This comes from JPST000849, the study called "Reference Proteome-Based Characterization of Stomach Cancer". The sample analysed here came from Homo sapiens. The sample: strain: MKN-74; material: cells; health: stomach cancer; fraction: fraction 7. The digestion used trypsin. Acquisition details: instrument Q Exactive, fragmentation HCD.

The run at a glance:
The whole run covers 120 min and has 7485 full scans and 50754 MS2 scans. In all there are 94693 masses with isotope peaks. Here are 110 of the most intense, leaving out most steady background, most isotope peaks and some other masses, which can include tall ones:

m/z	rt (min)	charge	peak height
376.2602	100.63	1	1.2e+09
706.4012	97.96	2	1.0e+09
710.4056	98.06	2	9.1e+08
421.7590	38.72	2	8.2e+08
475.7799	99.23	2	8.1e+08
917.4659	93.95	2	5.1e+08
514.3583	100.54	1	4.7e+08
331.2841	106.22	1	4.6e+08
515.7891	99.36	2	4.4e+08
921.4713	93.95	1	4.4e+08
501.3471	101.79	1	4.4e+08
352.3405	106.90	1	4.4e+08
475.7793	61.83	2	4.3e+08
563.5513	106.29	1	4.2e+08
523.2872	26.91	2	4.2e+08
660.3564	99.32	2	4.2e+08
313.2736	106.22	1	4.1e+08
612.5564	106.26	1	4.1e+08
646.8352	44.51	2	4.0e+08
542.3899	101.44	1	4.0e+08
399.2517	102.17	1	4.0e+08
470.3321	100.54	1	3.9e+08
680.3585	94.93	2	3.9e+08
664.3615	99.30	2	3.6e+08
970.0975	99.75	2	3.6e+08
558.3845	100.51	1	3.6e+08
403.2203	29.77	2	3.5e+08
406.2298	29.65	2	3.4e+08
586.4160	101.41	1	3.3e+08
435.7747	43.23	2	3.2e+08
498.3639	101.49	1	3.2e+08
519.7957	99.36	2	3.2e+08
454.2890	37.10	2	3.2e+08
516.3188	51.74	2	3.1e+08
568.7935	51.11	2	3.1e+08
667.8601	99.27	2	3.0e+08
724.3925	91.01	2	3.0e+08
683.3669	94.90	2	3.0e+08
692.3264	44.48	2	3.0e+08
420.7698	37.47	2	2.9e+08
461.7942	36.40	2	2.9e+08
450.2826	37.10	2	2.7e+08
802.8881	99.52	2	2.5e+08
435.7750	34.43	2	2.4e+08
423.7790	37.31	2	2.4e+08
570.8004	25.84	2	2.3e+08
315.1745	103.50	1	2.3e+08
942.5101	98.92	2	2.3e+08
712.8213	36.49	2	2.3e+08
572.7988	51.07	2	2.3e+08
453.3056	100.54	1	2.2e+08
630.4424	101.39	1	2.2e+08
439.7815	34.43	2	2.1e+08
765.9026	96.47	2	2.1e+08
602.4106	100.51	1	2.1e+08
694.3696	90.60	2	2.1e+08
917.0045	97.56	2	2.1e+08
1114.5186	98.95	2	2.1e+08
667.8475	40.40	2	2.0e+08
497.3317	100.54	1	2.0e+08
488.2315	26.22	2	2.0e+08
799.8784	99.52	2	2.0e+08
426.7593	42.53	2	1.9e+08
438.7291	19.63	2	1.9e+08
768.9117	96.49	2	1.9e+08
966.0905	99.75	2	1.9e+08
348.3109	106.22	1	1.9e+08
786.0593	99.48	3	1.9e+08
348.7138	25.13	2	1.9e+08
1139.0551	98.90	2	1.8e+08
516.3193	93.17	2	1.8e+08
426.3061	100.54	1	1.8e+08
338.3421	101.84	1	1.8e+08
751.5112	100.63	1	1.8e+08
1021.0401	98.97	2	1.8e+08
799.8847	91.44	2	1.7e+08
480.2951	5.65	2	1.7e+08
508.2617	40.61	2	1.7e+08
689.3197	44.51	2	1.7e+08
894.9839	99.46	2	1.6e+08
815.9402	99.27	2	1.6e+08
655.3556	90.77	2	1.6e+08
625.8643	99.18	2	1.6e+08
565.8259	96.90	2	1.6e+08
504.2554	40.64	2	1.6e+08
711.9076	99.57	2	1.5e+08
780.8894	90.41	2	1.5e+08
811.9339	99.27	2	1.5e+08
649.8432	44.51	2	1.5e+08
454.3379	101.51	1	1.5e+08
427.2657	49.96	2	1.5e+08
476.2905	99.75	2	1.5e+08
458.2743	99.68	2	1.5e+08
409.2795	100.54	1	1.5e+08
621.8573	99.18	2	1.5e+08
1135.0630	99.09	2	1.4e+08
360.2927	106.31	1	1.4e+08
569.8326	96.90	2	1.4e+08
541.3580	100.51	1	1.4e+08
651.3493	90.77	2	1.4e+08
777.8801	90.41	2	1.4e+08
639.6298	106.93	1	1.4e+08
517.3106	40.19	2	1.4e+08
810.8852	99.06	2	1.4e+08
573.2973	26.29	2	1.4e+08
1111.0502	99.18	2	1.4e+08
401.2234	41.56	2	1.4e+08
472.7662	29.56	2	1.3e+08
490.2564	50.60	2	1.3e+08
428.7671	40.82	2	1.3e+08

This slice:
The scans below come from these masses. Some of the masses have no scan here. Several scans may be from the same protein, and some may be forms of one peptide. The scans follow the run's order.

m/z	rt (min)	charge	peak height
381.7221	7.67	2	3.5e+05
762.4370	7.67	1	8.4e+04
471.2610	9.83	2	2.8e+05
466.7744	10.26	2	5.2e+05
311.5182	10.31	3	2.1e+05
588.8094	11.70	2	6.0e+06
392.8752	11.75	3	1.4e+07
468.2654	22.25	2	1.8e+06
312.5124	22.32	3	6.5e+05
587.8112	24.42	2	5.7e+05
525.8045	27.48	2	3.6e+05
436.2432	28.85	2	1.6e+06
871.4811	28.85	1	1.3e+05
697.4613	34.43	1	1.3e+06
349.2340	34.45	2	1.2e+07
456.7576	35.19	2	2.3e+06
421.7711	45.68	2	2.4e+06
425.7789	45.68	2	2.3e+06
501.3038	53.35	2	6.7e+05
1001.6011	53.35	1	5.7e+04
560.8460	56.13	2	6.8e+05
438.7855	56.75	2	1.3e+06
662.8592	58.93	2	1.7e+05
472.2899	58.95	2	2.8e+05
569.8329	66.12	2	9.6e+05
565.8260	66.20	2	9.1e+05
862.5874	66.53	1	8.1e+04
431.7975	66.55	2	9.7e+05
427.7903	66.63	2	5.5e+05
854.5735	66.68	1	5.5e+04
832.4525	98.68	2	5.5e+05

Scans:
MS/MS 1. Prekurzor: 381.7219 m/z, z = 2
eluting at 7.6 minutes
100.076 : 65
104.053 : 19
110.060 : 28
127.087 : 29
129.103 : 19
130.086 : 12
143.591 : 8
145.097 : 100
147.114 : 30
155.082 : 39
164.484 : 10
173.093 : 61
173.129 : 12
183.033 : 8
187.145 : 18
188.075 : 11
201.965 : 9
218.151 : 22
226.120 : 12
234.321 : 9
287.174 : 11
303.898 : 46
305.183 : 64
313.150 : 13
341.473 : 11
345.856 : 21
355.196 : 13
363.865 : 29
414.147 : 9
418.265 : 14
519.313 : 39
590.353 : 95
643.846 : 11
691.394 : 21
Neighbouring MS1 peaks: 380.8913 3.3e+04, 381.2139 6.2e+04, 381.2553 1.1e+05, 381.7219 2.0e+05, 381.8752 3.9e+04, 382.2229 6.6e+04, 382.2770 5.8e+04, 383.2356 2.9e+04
Matched peaks:
| m/z | ion |
|---|---|
| 147.11 | y1 +K |
| 218.15 | y2 +A |
| 305.18 | y3 +S |
| 418.27 | y4 +I |
| 519.31 | y5 +T |
| 590.35 | y6 +A |
| 691.39 | y7 +T |
| 173.09 | b2 +AT |
| 129.10 | y1-H2O |
| 130.09 | y1-NH3 |
| 287.17 | y3-H2O |
| 155.08 | b2-H2O |
| 226.12 | b3-H2O |
| 145.10 | a2 |
Interpretation: ATATISAK [firm]

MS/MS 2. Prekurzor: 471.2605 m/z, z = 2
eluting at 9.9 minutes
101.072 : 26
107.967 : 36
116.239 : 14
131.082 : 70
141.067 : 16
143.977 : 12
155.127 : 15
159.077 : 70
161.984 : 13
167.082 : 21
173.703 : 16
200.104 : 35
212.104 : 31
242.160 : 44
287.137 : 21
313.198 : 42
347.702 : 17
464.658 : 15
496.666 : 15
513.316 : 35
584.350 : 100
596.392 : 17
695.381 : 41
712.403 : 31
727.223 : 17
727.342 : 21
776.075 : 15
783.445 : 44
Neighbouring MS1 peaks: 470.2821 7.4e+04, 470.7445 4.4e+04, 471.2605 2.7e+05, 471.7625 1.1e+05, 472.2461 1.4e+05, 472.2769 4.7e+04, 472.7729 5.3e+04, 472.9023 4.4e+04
Matched peaks:
| m/z | ion |
|---|---|
| 155.13 | y1 +K(+8) |
| 242.16 | y2 +S |
| 313.20 | y3 +A |
| 513.32 | y5 +SL |
| 584.35 | y6 +A |
| 712.40 | y7 +Q |
| 783.45 | y8 +A |
| 159.08 | b2 +AS |
| 695.38 | y7-NH3 |
| 347.70 | y7-H2O²⁺ |
| 141.07 | b2-H2O |
| 212.10 | b3-H2O |
| 131.08 | a2 |
| 200.10 | AQ internal |
| 287.14 | SAQ internal |
| 101.07 | immonium Q |
Interpretation: ASAQASLASK(+8) [firm]

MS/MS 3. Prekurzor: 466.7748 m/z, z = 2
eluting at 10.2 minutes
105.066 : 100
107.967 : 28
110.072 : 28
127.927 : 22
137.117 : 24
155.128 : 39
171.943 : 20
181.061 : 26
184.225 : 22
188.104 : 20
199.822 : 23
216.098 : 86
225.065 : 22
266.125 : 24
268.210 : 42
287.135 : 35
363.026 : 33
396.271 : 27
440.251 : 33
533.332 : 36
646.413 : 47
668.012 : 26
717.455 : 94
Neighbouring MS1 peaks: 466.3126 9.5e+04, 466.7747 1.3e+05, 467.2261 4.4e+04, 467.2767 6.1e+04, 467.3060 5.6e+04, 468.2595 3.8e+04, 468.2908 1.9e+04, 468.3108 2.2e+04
Matched peaks:
| m/z | ion |
|---|---|
| 155.13 | y1 +K(+8) |
| 268.21 | y2 +L |
| 396.27 | y3 +Q |
| 533.33 | y4 +H |
| 646.41 | y5 +I |
| 717.46 | y6 +A |
| 216.10 | b2 +SQ |
| 287.14 | b3 +A |
| 137.12 | y1-H2O |
| 188.10 | a2 |
| 266.13 | HQ internal |
| 110.07 | immonium H |
Interpretation: SQAIHQLK(+8) [firm]

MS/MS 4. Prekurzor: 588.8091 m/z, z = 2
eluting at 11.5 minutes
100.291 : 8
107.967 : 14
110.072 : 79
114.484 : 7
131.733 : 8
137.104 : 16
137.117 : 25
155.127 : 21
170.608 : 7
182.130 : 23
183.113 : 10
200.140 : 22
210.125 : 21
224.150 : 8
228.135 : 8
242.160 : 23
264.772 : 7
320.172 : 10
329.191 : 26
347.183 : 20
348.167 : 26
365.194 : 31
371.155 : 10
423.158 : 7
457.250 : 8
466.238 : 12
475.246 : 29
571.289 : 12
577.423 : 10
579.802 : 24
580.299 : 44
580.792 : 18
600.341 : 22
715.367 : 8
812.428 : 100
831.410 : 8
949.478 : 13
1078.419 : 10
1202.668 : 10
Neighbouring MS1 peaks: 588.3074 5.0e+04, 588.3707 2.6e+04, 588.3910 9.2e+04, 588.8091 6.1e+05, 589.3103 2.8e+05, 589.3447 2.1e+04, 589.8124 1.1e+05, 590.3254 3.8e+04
Matched peaks:
| m/z | ion |
|---|---|
| 155.13 | y1 +K(+8) |
| 242.16 | y2 +S |
| 329.19 | y3 +S |
| 600.34 | y6 +TGI |
| 715.37 | y7 +D |
| 812.43 | y8 +P |
| 949.48 | y9 +H |
| 475.25 | y9²⁺ |
| 228.14 | b2 +QV |
| 365.19 | b3 +H |
| 137.12 | y1-H2O |
| 224.15 | y2-H2O |
| 466.24 | y9-H2O²⁺ |
| 210.13 | b2-H2O |
| 347.18 | b3-H2O |
| 348.17 | b3-NH3 |
| 831.41 | b8-NH3 |
| 200.14 | a2 |
| 579.80 | prec-H2O²⁺ |
| 580.30 | prec-NH3²⁺ |
| 371.16 | PDTG internal |
| 110.07 | immonium H |
Interpretation: QVHPDTGISSK(+8) [firm]

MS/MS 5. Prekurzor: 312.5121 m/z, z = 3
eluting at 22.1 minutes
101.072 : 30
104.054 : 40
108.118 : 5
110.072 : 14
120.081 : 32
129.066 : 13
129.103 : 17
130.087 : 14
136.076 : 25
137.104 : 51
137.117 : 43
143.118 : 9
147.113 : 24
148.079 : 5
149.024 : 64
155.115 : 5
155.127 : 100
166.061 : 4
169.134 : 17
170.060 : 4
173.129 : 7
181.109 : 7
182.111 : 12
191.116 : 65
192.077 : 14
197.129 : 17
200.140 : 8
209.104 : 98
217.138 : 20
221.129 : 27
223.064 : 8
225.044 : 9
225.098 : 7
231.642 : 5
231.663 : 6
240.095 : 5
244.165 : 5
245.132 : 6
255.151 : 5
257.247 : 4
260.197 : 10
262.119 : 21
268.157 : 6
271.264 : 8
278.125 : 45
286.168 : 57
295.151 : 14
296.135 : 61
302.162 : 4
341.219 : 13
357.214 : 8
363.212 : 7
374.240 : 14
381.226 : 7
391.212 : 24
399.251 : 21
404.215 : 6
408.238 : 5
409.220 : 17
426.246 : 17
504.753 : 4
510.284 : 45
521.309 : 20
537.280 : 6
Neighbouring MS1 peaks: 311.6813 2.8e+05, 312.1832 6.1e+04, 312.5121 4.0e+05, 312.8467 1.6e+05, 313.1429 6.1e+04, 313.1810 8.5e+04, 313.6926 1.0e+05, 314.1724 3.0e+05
Matched peaks:
| m/z | ion |
|---|---|
| 155.13 | y1 +K(+8) |
| 286.17 | y2 +M |
| 399.25 | y3 +I |
| 209.10 | b2 +AH |
| 296.14 | b3 +S |
| 409.22 | b4 +I |
| 537.28 | b5 +Q |
| 137.12 | y1-H2O |
| 268.16 | y2-H2O |
| 510.28 | y4-NH3 |
| 278.13 | b3-H2O |
| 181.11 | a2 |
| 381.23 | a4 |
| 217.14 | IM-CO internal |
| 225.10 | HS internal |
| 245.13 | IM internal |
| 101.07 | immonium Q |
| 104.05 | immonium M |
| 110.07 | immonium H |
Interpretation: AHSIQIMK(+8) [firm]

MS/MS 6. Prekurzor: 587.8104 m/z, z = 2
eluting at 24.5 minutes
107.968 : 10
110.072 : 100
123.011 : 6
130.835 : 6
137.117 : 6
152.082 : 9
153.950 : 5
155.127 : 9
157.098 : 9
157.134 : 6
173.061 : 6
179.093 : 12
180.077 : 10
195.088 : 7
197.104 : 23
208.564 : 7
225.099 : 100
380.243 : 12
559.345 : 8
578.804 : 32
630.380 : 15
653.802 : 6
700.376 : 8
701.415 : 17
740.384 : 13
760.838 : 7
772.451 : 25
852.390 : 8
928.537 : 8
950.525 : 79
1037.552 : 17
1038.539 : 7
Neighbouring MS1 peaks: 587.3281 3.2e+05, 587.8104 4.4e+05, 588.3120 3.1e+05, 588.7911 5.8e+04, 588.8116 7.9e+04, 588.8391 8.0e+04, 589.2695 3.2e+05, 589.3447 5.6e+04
Matched peaks:
| m/z | ion |
|---|---|
| 740.38 | y6 |
| 950.53 | y8 +PL |
| 1037.55 | y9 +S |
| 225.10 | b2 +HS |
| 197.10 | a2 |
| 578.80 | prec-H2O²⁺ |
| 110.07 | immonium H |
Interpretation: HSPLHFRPPS [good]

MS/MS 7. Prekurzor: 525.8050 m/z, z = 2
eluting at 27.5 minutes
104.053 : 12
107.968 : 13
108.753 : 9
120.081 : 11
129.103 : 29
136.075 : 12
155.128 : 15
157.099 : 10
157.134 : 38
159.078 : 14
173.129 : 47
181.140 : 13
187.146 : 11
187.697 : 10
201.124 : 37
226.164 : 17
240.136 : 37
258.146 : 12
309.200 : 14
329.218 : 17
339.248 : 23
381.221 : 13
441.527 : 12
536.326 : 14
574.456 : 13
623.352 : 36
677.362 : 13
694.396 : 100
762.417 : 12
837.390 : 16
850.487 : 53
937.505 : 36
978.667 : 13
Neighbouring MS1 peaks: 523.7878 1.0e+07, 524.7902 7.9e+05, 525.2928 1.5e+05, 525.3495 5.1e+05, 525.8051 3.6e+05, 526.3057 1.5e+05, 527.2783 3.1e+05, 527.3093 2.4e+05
Matched peaks:
| m/z | ion |
|---|---|
| 181.14 | y1 +R(+6) |
| 309.20 | y2 +Q |
| 536.33 | y4 +NI |
| 623.35 | y5 +S |
| 694.40 | y6 +A |
| 850.49 | y8 +GV |
| 201.12 | b2 +LS |
| 258.15 | b3 +G |
| 677.36 | y6-NH3 |
| 240.14 | b3-H2O |
| 173.13 | a2 |
| 129.10 | GV-CO internal |
| 157.10 | GV internal |
| 159.08 | AS internal |
Interpretation: LSGVASNIQR(+6) [firm]

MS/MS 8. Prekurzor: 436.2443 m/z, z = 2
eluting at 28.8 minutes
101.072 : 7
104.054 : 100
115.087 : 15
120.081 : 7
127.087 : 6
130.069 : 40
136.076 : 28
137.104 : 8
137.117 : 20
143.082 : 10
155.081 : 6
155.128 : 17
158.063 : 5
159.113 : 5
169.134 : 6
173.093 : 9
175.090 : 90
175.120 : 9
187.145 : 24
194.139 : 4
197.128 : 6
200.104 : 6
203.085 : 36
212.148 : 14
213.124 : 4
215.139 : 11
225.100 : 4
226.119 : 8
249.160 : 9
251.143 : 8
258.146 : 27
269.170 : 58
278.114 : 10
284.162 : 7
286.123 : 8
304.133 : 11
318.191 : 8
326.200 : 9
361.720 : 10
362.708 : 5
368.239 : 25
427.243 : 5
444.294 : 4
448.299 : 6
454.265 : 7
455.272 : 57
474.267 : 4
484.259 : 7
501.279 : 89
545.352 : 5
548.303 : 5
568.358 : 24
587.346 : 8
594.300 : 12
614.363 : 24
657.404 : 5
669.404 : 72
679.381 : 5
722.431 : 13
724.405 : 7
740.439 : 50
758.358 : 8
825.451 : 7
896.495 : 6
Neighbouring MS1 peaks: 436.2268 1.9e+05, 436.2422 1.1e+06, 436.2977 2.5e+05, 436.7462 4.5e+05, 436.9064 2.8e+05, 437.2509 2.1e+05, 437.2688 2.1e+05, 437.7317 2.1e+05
Matched peaks:
| m/z | ion |
|---|---|
| 155.13 | y1 +K(+8) |
| 212.15 | y2 +G |
| 269.17 | y3 +G |
| 368.24 | y4 +V |
| 455.27 | y5 +S |
| 568.36 | y6 +L |
| 669.40 | y7 +T |
| 740.44 | y8 +A |
| 203.09 | b2 +MA |
| 304.13 | b3 +T |
| 137.12 | y1-H2O |
| 194.14 | y2-H2O |
| 326.20 | y7-H2O²⁺ |
| 722.43 | y8-H2O |
| 361.72 | y8-H2O²⁺ |
| 286.12 | b3-H2O |
| 175.09 | a2 |
| 427.24 | prec-H2O²⁺ |
| 155.08 | AT-H2O internal |
| 173.09 | AT internal |
| 187.15 | TL-CO internal |
| 197.13 | TL-H2O internal |
| 215.14 | TL internal |
| 104.05 | immonium M |
Interpretation: MATLSVGGK(+8) [firm]

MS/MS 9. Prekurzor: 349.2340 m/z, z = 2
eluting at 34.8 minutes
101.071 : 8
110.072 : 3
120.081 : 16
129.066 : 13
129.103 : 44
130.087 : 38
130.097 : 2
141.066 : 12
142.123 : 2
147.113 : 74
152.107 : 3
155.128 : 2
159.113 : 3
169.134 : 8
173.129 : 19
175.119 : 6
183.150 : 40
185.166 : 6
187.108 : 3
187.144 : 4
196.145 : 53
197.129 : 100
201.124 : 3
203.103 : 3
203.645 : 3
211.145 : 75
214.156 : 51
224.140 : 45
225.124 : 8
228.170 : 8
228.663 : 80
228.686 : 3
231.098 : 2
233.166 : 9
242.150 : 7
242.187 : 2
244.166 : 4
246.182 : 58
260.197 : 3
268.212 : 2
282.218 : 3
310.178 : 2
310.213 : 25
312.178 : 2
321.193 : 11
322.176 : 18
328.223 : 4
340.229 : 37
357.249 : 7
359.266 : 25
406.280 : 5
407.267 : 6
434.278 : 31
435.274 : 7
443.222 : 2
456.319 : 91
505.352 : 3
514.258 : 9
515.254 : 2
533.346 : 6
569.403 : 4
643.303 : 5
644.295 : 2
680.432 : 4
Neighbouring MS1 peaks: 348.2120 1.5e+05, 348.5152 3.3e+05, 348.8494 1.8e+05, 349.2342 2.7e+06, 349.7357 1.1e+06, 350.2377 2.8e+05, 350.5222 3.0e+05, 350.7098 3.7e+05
Matched peaks:
| m/z | ion |
|---|---|
| 147.11 | y1 +K |
| 260.20 | y2 +I |
| 359.27 | y3 +V |
| 456.32 | y4 +P |
| 228.66 | y4²⁺ |
| 569.40 | y5 +L |
| 129.07 | b2 +AG |
| 242.15 | b3 +L |
| 129.10 | y1-H2O |
| 130.09 | y1-NH3 |
| 242.19 | y2-H2O |
| 224.14 | b3-H2O |
| 321.19 | b4-H2O |
| 533.35 | b6-H2O |
| 101.07 | a2 |
| 214.16 | a3 |
| 340.23 | prec-H2O²⁺ |
| 169.13 | PV-CO internal |
| 183.15 | LP-CO internal |
| 197.13 | PV internal |
| 211.15 | LP internal |
| 310.21 | LPV internal |
Interpretation: AGLPVIK [firm]

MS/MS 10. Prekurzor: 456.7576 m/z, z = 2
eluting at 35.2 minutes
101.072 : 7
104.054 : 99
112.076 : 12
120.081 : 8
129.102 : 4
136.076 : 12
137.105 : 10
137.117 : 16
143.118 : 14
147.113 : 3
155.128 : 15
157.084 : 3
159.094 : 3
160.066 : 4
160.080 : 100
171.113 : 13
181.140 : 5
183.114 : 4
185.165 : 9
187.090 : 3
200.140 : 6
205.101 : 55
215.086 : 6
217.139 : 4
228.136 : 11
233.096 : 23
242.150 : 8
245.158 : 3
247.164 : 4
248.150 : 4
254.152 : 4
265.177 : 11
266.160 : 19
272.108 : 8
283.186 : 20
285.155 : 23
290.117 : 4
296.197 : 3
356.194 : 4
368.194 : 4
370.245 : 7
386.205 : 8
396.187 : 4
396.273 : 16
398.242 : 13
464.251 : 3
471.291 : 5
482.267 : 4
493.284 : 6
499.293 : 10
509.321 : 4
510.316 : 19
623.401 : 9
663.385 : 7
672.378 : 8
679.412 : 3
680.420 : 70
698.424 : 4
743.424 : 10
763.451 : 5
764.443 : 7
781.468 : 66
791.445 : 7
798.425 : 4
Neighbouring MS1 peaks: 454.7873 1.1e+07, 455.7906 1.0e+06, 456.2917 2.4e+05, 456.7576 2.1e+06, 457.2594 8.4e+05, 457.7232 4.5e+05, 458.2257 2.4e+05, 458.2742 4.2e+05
Matched peaks:
| m/z | ion |
|---|---|
| 155.13 | y1 +K(+8) |
| 283.19 | y2 +Q |
| 396.27 | y3 +L |
| 510.32 | y4 +N |
| 623.40 | y5 +L |
| 680.42 | y6 +G |
| 781.47 | y7 +T |
| 233.10 | b2 +MT |
| 290.12 | b3 +G |
| 137.12 | y1-H2O |
| 265.18 | y2-H2O |
| 266.16 | y2-NH3 |
| 493.28 | y4-NH3 |
| 663.39 | y6-NH3 |
| 763.45 | y7-H2O |
| 764.44 | y7-NH3 |
| 215.09 | b2-H2O |
| 272.11 | b3-H2O |
| 205.10 | a2 |
| 143.12 | GL-CO internal |
| 171.11 | GL internal |
| 200.14 | LN-CO internal |
| 228.14 | LN internal |
| 242.15 | LQ internal |
| 285.16 | GLN internal |
| 356.19 | NLQ internal |
| 386.21 | TGLN internal |
| 398.24 | GLNL internal |
| 101.07 | immonium Q |
| 104.05 | immonium M |
Interpretation: MTGLNLQK(+8) [firm]

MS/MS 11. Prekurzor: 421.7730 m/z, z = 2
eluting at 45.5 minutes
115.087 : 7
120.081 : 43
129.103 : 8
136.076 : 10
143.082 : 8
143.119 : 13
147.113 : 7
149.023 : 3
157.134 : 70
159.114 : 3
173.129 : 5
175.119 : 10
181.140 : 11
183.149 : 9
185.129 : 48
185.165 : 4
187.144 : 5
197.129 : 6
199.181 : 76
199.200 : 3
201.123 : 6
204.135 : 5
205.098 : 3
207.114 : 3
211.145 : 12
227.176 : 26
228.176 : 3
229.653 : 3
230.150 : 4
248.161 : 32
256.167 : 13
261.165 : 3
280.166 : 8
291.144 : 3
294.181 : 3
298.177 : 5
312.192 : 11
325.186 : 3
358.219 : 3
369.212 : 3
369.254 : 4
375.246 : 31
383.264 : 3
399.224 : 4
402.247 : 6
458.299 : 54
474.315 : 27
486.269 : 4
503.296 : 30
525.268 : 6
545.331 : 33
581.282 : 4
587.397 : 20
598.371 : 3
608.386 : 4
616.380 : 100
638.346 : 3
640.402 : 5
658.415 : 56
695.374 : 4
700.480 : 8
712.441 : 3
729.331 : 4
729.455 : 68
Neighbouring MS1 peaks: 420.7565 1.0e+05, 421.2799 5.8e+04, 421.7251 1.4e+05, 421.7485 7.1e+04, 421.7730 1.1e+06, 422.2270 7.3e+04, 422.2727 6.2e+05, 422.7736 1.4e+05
Matched peaks:
| m/z | ion |
|---|---|
| 147.11 | y1 +K |
| 248.16 | y2 +T |
| 458.30 | y4 +PI |
| 229.65 | y4²⁺ |
| 545.33 | y5 +S |
| 658.42 | y6 +L |
| 729.46 | y7 +A |
| 185.13 | b2 +IA |
| 129.10 | y1-H2O |
| 230.15 | y2-H2O |
| 640.40 | y6-H2O |
| 157.13 | a2 |
| 280.17 | LSP-H2O internal |
| 294.18 | PIT-H2O internal |
| 298.18 | LSP internal |
| 312.19 | PIT internal |
| 369.21 | ALSP internal |
| 399.22 | SPIT internal |
Interpretation: IALSPITK [firm]

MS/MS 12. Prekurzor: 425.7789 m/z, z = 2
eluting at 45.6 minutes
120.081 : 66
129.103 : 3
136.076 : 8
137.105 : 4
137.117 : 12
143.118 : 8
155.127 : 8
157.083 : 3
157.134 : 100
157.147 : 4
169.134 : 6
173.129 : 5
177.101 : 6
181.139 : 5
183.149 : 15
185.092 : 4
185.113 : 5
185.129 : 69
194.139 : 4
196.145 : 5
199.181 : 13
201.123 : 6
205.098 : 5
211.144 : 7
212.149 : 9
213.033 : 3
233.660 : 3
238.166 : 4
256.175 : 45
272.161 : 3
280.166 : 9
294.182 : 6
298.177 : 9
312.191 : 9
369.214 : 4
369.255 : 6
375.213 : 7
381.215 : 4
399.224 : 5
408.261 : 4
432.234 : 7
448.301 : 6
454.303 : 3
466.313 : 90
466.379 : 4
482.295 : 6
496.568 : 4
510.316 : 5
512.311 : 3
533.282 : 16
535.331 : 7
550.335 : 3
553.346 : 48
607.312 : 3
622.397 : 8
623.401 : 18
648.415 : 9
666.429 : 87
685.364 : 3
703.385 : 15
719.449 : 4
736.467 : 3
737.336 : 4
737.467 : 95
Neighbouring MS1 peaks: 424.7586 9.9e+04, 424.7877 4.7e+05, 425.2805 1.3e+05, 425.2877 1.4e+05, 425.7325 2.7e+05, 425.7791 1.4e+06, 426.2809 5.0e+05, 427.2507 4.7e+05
Compared with scan 11, the neutral mass is about 8.01 Da heavier. The peaks in common include scan 11's b2. Shifted by that mass, divided by the ion's charge: scan 11's y1 to 155.13, y2 to 256.18, y4 to 466.31, y4²⁺ to 233.66, y5 to 553.35.
Matched peaks:
| m/z | ion |
|---|---|
| 155.13 | y1 +K(+8) |
| 256.18 | y2 +T |
| 466.31 | y4 +PI |
| 233.66 | y4²⁺ |
| 553.35 | y5 +S |
| 666.43 | y6 +L |
| 737.47 | y7 +A |
| 185.13 | b2 +IA |
| 482.30 | b5 +LSP |
| 137.12 | y1-H2O |
| 238.17 | y2-H2O |
| 448.30 | y4-H2O |
| 535.33 | y5-H2O |
| 648.42 | y6-H2O |
| 719.45 | y7-H2O |
| 157.13 | a2 |
| 454.30 | a5 |
| 173.13 | LS-CO internal |
| 183.15 | PI-CO internal |
| 185.09 | SP internal |
| 201.12 | LS internal |
| 211.14 | PI internal |
| 272.16 | ALS internal |
| 280.17 | LSP-H2O internal |
| 294.18 | PIT-H2O internal |
| 298.18 | LSP internal |
| 312.19 | PIT internal |
| 369.21 | ALSP internal |
| 399.22 | SPIT internal |
Interpretation: IALSPITK(+8) [firm]

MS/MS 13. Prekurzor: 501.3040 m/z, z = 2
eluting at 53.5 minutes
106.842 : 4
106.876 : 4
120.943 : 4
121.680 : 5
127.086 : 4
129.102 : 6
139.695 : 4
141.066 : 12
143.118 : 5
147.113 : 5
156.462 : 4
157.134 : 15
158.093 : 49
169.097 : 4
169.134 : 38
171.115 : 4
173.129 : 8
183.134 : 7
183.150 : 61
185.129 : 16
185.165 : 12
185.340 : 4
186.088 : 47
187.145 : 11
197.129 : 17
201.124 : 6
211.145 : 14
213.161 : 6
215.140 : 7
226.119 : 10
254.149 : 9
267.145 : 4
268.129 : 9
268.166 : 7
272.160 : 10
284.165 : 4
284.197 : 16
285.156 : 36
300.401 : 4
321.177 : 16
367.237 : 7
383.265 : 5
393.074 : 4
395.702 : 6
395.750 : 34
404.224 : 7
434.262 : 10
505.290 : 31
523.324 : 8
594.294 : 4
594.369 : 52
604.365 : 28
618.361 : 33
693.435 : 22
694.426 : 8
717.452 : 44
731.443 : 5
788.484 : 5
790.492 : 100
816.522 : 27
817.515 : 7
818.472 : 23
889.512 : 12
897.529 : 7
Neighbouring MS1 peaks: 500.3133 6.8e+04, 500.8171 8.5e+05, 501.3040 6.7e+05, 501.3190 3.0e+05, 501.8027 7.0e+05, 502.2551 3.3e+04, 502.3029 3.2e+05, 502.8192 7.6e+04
Matched peaks:
| m/z | ion |
|---|---|
| 147.11 | y1 +K |
| 321.18 | y3 +SS |
| 434.26 | y4 +L |
| 604.37 | y6 +VA |
| 717.45 | y7 +I |
| 816.52 | y8 +V |
| 186.09 | b2 +NA |
| 285.16 | b3 +V |
| 129.10 | y1-H2O |
| 267.15 | b3-H2O |
| 268.13 | b3-NH3 |
| 158.09 | a2 |
| 254.15 | ALS-H2O internal |
| 272.16 | ALS internal |
| 284.20 | AVI internal |
| 383.27 | AVIV internal |
Interpretation: NAVIVALSSK [firm]

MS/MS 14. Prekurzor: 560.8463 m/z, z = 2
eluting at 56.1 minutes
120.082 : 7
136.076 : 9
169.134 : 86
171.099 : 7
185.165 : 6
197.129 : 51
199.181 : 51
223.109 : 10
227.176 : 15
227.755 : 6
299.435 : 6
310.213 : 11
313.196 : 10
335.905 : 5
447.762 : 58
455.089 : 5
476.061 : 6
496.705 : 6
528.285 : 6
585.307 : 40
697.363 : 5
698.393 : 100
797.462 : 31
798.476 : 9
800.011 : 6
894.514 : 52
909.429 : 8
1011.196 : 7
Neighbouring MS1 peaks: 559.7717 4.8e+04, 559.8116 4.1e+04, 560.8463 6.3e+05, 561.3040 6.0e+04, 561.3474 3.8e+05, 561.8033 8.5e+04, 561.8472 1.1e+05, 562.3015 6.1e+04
Matched peaks:
| m/z | ion |
|---|---|
| 313.20 | y3 +TGK(+8) |
| 528.29 | y5 +SQ |
| 585.31 | y6 +G |
| 698.39 | y7 +L |
| 797.46 | y8 +V |
| 894.51 | y9 +P |
| 447.76 | y9²⁺ |
| 227.18 | b2 +IL |
| 199.18 | a2 |
| 169.13 | PV-CO internal |
| 197.13 | PV internal |
| 310.21 | LPV internal |
Interpretation: ILPVLGSQTGK(+8) [firm]

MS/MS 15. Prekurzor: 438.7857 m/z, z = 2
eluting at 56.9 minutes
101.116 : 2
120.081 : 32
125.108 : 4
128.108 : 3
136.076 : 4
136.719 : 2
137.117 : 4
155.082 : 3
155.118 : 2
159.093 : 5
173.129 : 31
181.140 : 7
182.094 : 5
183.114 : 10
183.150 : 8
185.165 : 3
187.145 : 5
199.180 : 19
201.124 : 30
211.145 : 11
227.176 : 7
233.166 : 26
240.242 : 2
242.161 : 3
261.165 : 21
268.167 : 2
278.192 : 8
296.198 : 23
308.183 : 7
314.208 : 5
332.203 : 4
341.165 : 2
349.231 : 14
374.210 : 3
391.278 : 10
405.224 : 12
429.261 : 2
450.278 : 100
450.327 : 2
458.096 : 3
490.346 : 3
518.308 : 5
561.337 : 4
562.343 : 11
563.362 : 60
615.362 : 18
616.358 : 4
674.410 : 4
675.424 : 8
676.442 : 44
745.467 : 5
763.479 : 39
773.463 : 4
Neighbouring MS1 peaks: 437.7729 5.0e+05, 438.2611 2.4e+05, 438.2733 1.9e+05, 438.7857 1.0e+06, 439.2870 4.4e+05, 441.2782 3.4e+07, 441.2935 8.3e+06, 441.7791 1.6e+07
Matched peaks:
| m/z | ion |
|---|---|
| 181.14 | y1 +R(+6) |
| 278.19 | y2 +P |
| 349.23 | y3 +A |
| 450.28 | y4 +T |
| 563.36 | y5 +I |
| 676.44 | y6 +L |
| 763.48 | y7 +S |
| 201.12 | b2 +LS |
| 314.21 | b3 +L |
| 261.17 | y2-NH3 |
| 332.20 | y3-NH3 |
| 745.47 | y7-H2O |
| 183.11 | b2-H2O |
| 296.20 | b3-H2O |
| 173.13 | a2 |
| 199.18 | LI-CO internal |
| 227.18 | LI internal |
Interpretation: LSLITAPR(+6) [firm]

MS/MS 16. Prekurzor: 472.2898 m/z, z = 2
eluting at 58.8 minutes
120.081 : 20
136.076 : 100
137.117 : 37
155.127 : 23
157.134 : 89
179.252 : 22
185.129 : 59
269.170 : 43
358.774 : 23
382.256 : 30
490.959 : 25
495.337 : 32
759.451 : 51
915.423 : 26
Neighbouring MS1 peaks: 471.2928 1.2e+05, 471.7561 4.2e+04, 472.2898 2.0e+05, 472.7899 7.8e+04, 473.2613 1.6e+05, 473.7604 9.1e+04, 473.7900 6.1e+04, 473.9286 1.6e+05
Matched peaks:
| m/z | ion |
|---|---|
| 155.13 | y1 +K(+8) |
| 269.17 | y2 +N |
| 382.26 | y3 +L |
| 495.34 | y4 +L |
| 759.45 | y6 +YT |
| 185.13 | b2 +LA |
| 137.12 | y1-H2O |
| 157.13 | a2 |
| 136.08 | immonium Y |
Interpretation: LAYTLLNK(+8) [firm]

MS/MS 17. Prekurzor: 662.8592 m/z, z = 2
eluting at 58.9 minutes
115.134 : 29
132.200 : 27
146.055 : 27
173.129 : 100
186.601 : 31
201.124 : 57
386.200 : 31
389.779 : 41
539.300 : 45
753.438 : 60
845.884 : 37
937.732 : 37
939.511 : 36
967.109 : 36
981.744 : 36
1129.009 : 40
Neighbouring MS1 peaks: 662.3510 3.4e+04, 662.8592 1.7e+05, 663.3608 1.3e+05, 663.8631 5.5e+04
Matched peaks:
| m/z | ion |
|---|---|
| 539.30 | y4 |
| 753.44 | y6 +TI |
| 939.51 | y7 +W |
| 201.12 | b2 +SL |
| 386.20 | b4 +GQ |
| 173.13 | a2 |
Interpretation: SLGQWTIQQQK(+8) [good]

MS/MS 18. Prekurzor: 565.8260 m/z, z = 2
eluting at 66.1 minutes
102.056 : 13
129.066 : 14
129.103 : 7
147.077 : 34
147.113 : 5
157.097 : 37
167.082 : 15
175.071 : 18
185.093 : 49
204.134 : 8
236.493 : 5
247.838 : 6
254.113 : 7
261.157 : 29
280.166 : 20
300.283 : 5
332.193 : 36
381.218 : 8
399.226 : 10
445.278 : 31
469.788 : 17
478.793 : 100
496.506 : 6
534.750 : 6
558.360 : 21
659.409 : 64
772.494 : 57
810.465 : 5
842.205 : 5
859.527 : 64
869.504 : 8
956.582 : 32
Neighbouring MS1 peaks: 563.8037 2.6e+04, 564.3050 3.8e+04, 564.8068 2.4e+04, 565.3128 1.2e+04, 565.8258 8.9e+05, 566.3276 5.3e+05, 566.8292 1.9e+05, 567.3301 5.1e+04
Matched peaks:
| m/z | ion |
|---|---|
| 147.11 | y1 +K |
| 204.13 | y2 +G |
| 261.16 | y3 +G |
| 332.19 | y4 +A |
| 445.28 | y5 +L |
| 558.36 | y6 +I |
| 659.41 | y7 +T |
| 772.49 | y8 +L |
| 859.53 | y9 +S |
| 956.58 | y10 +P |
| 478.79 | y10²⁺ |
| 175.07 | b2 +SS |
| 129.10 | y1-H2O |
| 469.79 | y10-H2O²⁺ |
| 254.11 | b3-H2O |
| 147.08 | a2 |
| 129.07 | AG internal |
| 157.10 | SP-CO internal |
| 167.08 | SP-H2O internal |
| 185.09 | SP internal |
| 399.23 | PSLT internal |
Interpretation: SSPSLTILAGGK [firm]

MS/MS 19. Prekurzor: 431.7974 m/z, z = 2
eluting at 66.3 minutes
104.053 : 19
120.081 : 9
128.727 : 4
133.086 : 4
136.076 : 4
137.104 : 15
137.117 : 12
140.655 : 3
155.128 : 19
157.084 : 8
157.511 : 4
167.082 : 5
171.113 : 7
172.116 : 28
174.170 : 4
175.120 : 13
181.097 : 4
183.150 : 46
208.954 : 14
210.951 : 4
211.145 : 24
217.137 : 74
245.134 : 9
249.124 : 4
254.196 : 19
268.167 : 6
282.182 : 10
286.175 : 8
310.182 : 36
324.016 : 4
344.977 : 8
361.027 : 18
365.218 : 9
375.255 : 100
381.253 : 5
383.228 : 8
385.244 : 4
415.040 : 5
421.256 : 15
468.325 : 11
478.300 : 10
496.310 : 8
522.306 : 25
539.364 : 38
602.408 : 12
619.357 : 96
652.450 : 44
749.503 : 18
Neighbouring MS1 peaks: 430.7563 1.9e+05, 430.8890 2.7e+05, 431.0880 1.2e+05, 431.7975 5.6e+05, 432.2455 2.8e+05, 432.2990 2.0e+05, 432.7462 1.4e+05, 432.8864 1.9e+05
Matched peaks:
| m/z | ion |
|---|---|
| 155.13 | y1 +K(+8) |
| 254.20 | y2 +V |
| 468.33 | y4 +TI |
| 539.36 | y5 +A |
| 652.45 | y6 +L |
| 749.50 | y7 +P |
| 375.26 | y7²⁺ |
| 211.15 | b2 +LP |
| 496.31 | b5 +LAT |
| 137.12 | y1-H2O |
| 478.30 | b5-H2O |
| 183.15 | a2 |
| 268.17 | LAT-H2O internal |
| 282.18 | PLA internal |
| 286.18 | LAT internal |
| 383.23 | PLAT internal |
| 385.24 | ATIV internal |
Interpretation: LPLATIVK(+8) [firm]

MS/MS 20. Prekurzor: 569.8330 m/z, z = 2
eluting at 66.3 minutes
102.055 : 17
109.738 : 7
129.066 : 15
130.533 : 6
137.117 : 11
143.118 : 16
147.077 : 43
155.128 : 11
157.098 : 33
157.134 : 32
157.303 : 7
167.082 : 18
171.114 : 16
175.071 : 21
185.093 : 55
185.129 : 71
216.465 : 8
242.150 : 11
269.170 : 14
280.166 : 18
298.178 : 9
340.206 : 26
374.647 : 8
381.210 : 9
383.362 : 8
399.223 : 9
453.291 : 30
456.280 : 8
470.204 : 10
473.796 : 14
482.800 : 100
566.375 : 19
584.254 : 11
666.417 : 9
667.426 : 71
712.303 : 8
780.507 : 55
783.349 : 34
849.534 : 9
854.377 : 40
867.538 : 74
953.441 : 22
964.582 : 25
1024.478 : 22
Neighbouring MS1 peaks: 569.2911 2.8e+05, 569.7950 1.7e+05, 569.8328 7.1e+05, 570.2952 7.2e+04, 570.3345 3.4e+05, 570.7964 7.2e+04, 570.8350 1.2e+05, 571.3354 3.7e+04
Against scan 18, this peptide measures about 8.01 Da heavier. Shared peaks include that scan's b2. Shifted by that mass: that scan's y1 to 155.13, y3 to 269.17, y4 to 340.21, y5 to 453.29, y6 to 566.38.
Matched peaks:
| m/z | ion |
|---|---|
| 155.13 | y1 +K(+8) |
| 269.17 | y3 +GG |
| 340.21 | y4 +A |
| 453.29 | y5 +L |
| 566.38 | y6 +I |
| 667.43 | y7 +T |
| 780.51 | y8 +L |
| 867.54 | y9 +S |
| 482.80 | y10²⁺ +P |
| 175.07 | b2 +SS |
| 137.12 | y1-H2O |
| 849.53 | y9-H2O |
| 473.80 | y10-H2O²⁺ |
| 147.08 | a2 |
| 129.07 | AG internal |
| 157.10 | SP-CO internal |
| 157.13 | LA-CO internal |
| 167.08 | SP-H2O internal |
| 185.09 | SP internal |
| 185.13 | LA internal |
| 242.15 | LAG internal |
| 280.17 | PSL-H2O internal |
| 298.18 | PSL internal |
| 399.22 | PSLT internal |
Interpretation: SSPSLTILAGGK(+8) [firm]

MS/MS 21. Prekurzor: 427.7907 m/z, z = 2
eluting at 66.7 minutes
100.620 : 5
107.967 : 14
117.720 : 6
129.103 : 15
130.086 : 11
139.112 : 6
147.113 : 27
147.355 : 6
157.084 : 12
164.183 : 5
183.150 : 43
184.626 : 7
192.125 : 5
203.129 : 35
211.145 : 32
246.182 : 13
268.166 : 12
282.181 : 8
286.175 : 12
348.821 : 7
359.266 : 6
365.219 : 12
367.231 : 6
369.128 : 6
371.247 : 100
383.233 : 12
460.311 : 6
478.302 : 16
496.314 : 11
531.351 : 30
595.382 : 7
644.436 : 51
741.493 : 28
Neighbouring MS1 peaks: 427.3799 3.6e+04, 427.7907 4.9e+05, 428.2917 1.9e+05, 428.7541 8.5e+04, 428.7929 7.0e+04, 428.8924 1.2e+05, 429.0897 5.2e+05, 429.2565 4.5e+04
Compared with scan 19, this peptide measures about 8.01 Da lighter. Shared peaks include that scan's b2 and b5. Shifted by that mass: that scan's y1 to 147.11, y2 to 246.18, y4 to 460.31, y5 to 531.35, y6 to 644.44.
Matched peaks:
| m/z | ion |
|---|---|
| 147.11 | y1 +K |
| 246.18 | y2 +V |
| 359.27 | y3 +I |
| 460.31 | y4 +T |
| 531.35 | y5 +A |
| 644.44 | y6 +L |
| 741.49 | y7 +P |
| 371.25 | y7²⁺ |
| 211.15 | b2 +LP |
| 496.31 | b5 +LAT |
| 129.10 | y1-H2O |
| 130.09 | y1-NH3 |
| 478.30 | b5-H2O |
| 183.15 | a2 |
| 268.17 | LAT-H2O internal |
| 282.18 | PLA internal |
| 286.18 | LAT internal |
| 383.23 | PLAT internal |
| 595.38 | PLATIV internal |
Interpretation: LPLATIVK [firm]

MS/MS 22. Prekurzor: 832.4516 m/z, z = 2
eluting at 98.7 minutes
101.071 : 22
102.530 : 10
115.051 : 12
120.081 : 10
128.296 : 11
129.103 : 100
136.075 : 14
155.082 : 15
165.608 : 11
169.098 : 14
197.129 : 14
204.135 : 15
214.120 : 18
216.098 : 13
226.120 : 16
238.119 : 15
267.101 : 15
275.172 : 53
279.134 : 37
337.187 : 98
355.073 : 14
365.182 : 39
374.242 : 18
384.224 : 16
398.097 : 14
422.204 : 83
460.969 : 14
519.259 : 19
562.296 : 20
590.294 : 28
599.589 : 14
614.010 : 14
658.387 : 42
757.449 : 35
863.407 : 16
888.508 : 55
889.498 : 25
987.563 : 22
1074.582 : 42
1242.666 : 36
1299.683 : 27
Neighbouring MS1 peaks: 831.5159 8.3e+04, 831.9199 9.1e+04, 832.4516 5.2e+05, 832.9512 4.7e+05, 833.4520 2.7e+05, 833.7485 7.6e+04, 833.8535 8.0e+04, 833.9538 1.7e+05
Matched peaks:
| m/z | ion |
|---|---|
| 204.14 | y2 +GK |
| 275.17 | y3 +A |
| 374.24 | y4 +V |
| 658.39 | y7 +GNL |
| 757.45 | y8 +V |
| 888.51 | y9 +M |
| 987.56 | y10 +V |
| 1074.58 | y11 +S |
| 1242.67 | y13 +PA |
| 1299.68 | y14 +G |
| 365.18 | b4 |
| 422.20 | b5 +G |
| 519.26 | b6 +P |
| 590.29 | b7 +A |
| 129.10 | y1-H2O |
| 238.12 | a3 |
| 337.19 | a4 |
| 562.30 | a7 |
| 155.08 | PG internal |
| 169.10 | PA internal |
| 214.12 | GVG internal |
| 226.12 | GPA internal |
| 384.22 | VGNL internal |
| 101.07 | immonium Q |
Interpretation: (pyro)-QPGVGPASVMVGNLVAGK [good]

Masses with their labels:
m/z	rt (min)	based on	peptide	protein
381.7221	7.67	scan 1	ATATISAK	WBP11
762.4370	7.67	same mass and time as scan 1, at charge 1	ATATISAK	WBP11
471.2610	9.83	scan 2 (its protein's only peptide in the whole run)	ASAQASLASK(+8)	PCM1 (rests on one peptide)
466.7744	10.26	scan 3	SQAIHQLK(+8)	KARS1
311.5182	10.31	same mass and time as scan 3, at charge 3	SQAIHQLK(+8)	KARS1
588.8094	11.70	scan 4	QVHPDTGISSK(+8)	H2BC5 (or a close relative)
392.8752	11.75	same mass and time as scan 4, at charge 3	QVHPDTGISSK(+8)	H2BC5 (or a close relative)
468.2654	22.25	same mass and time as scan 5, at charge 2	AHSIQIMK(+8)	RPL18A
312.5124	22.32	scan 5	AHSIQIMK(+8)	RPL18A
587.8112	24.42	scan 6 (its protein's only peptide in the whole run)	HSPLHFRPPS	RPP21 (rests on one peptide)
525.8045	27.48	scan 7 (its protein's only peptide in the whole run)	LSGVASNIQR(+6)	ARHGAP32 (rests on one peptide)
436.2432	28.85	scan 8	MATLSVGGK(+8)	MRPL3
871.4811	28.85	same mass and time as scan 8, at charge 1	MATLSVGGK(+8)	MRPL3
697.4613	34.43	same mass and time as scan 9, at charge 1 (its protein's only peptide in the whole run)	AGLPVIK	CMYA5 (rests on one peptide)
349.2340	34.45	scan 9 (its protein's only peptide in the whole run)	AGLPVIK	CMYA5 (rests on one peptide)
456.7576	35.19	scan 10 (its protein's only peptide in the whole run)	MTGLNLQK(+8)	MRPS22 (rests on one peptide)
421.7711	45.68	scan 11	IALSPITK	NUP133
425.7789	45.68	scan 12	IALSPITK(+8)	NUP133
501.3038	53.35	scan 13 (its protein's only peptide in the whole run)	NAVIVALSSK	UBE2K (rests on one peptide)
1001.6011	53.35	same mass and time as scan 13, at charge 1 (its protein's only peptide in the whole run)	NAVIVALSSK	UBE2K (rests on one peptide)
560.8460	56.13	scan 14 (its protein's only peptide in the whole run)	ILPVLGSQTGK(+8)	DUSP12 (rests on one peptide)
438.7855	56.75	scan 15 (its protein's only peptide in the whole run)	LSLITAPR(+6)	MISP (rests on one peptide)
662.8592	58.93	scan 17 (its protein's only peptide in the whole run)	SLGQWTIQQQK(+8)	PARP9 (rests on one peptide)
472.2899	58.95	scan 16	LAYTLLNK(+8)	DIP2B (or a close relative)
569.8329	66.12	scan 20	SSPSLTILAGGK(+8)	ALDH4A1
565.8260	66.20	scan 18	SSPSLTILAGGK	ALDH4A1
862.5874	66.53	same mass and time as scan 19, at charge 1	LPLATIVK(+8)	MTA2
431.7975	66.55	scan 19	LPLATIVK(+8)	MTA2
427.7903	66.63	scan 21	LPLATIVK	MTA2
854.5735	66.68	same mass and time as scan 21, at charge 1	LPLATIVK	MTA2
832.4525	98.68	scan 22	(pyro)-QPGVGPASVMVGNLVAGK	DIP2B

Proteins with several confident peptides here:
- Scans 16 and 22: 2 peptides of Disco-interacting protein 2 homolog B (DIP2B, Q9P265). These scans cover residues 381-388 and 949-966 of its 1576 residues. 1 of the peptides could also come from a close relative.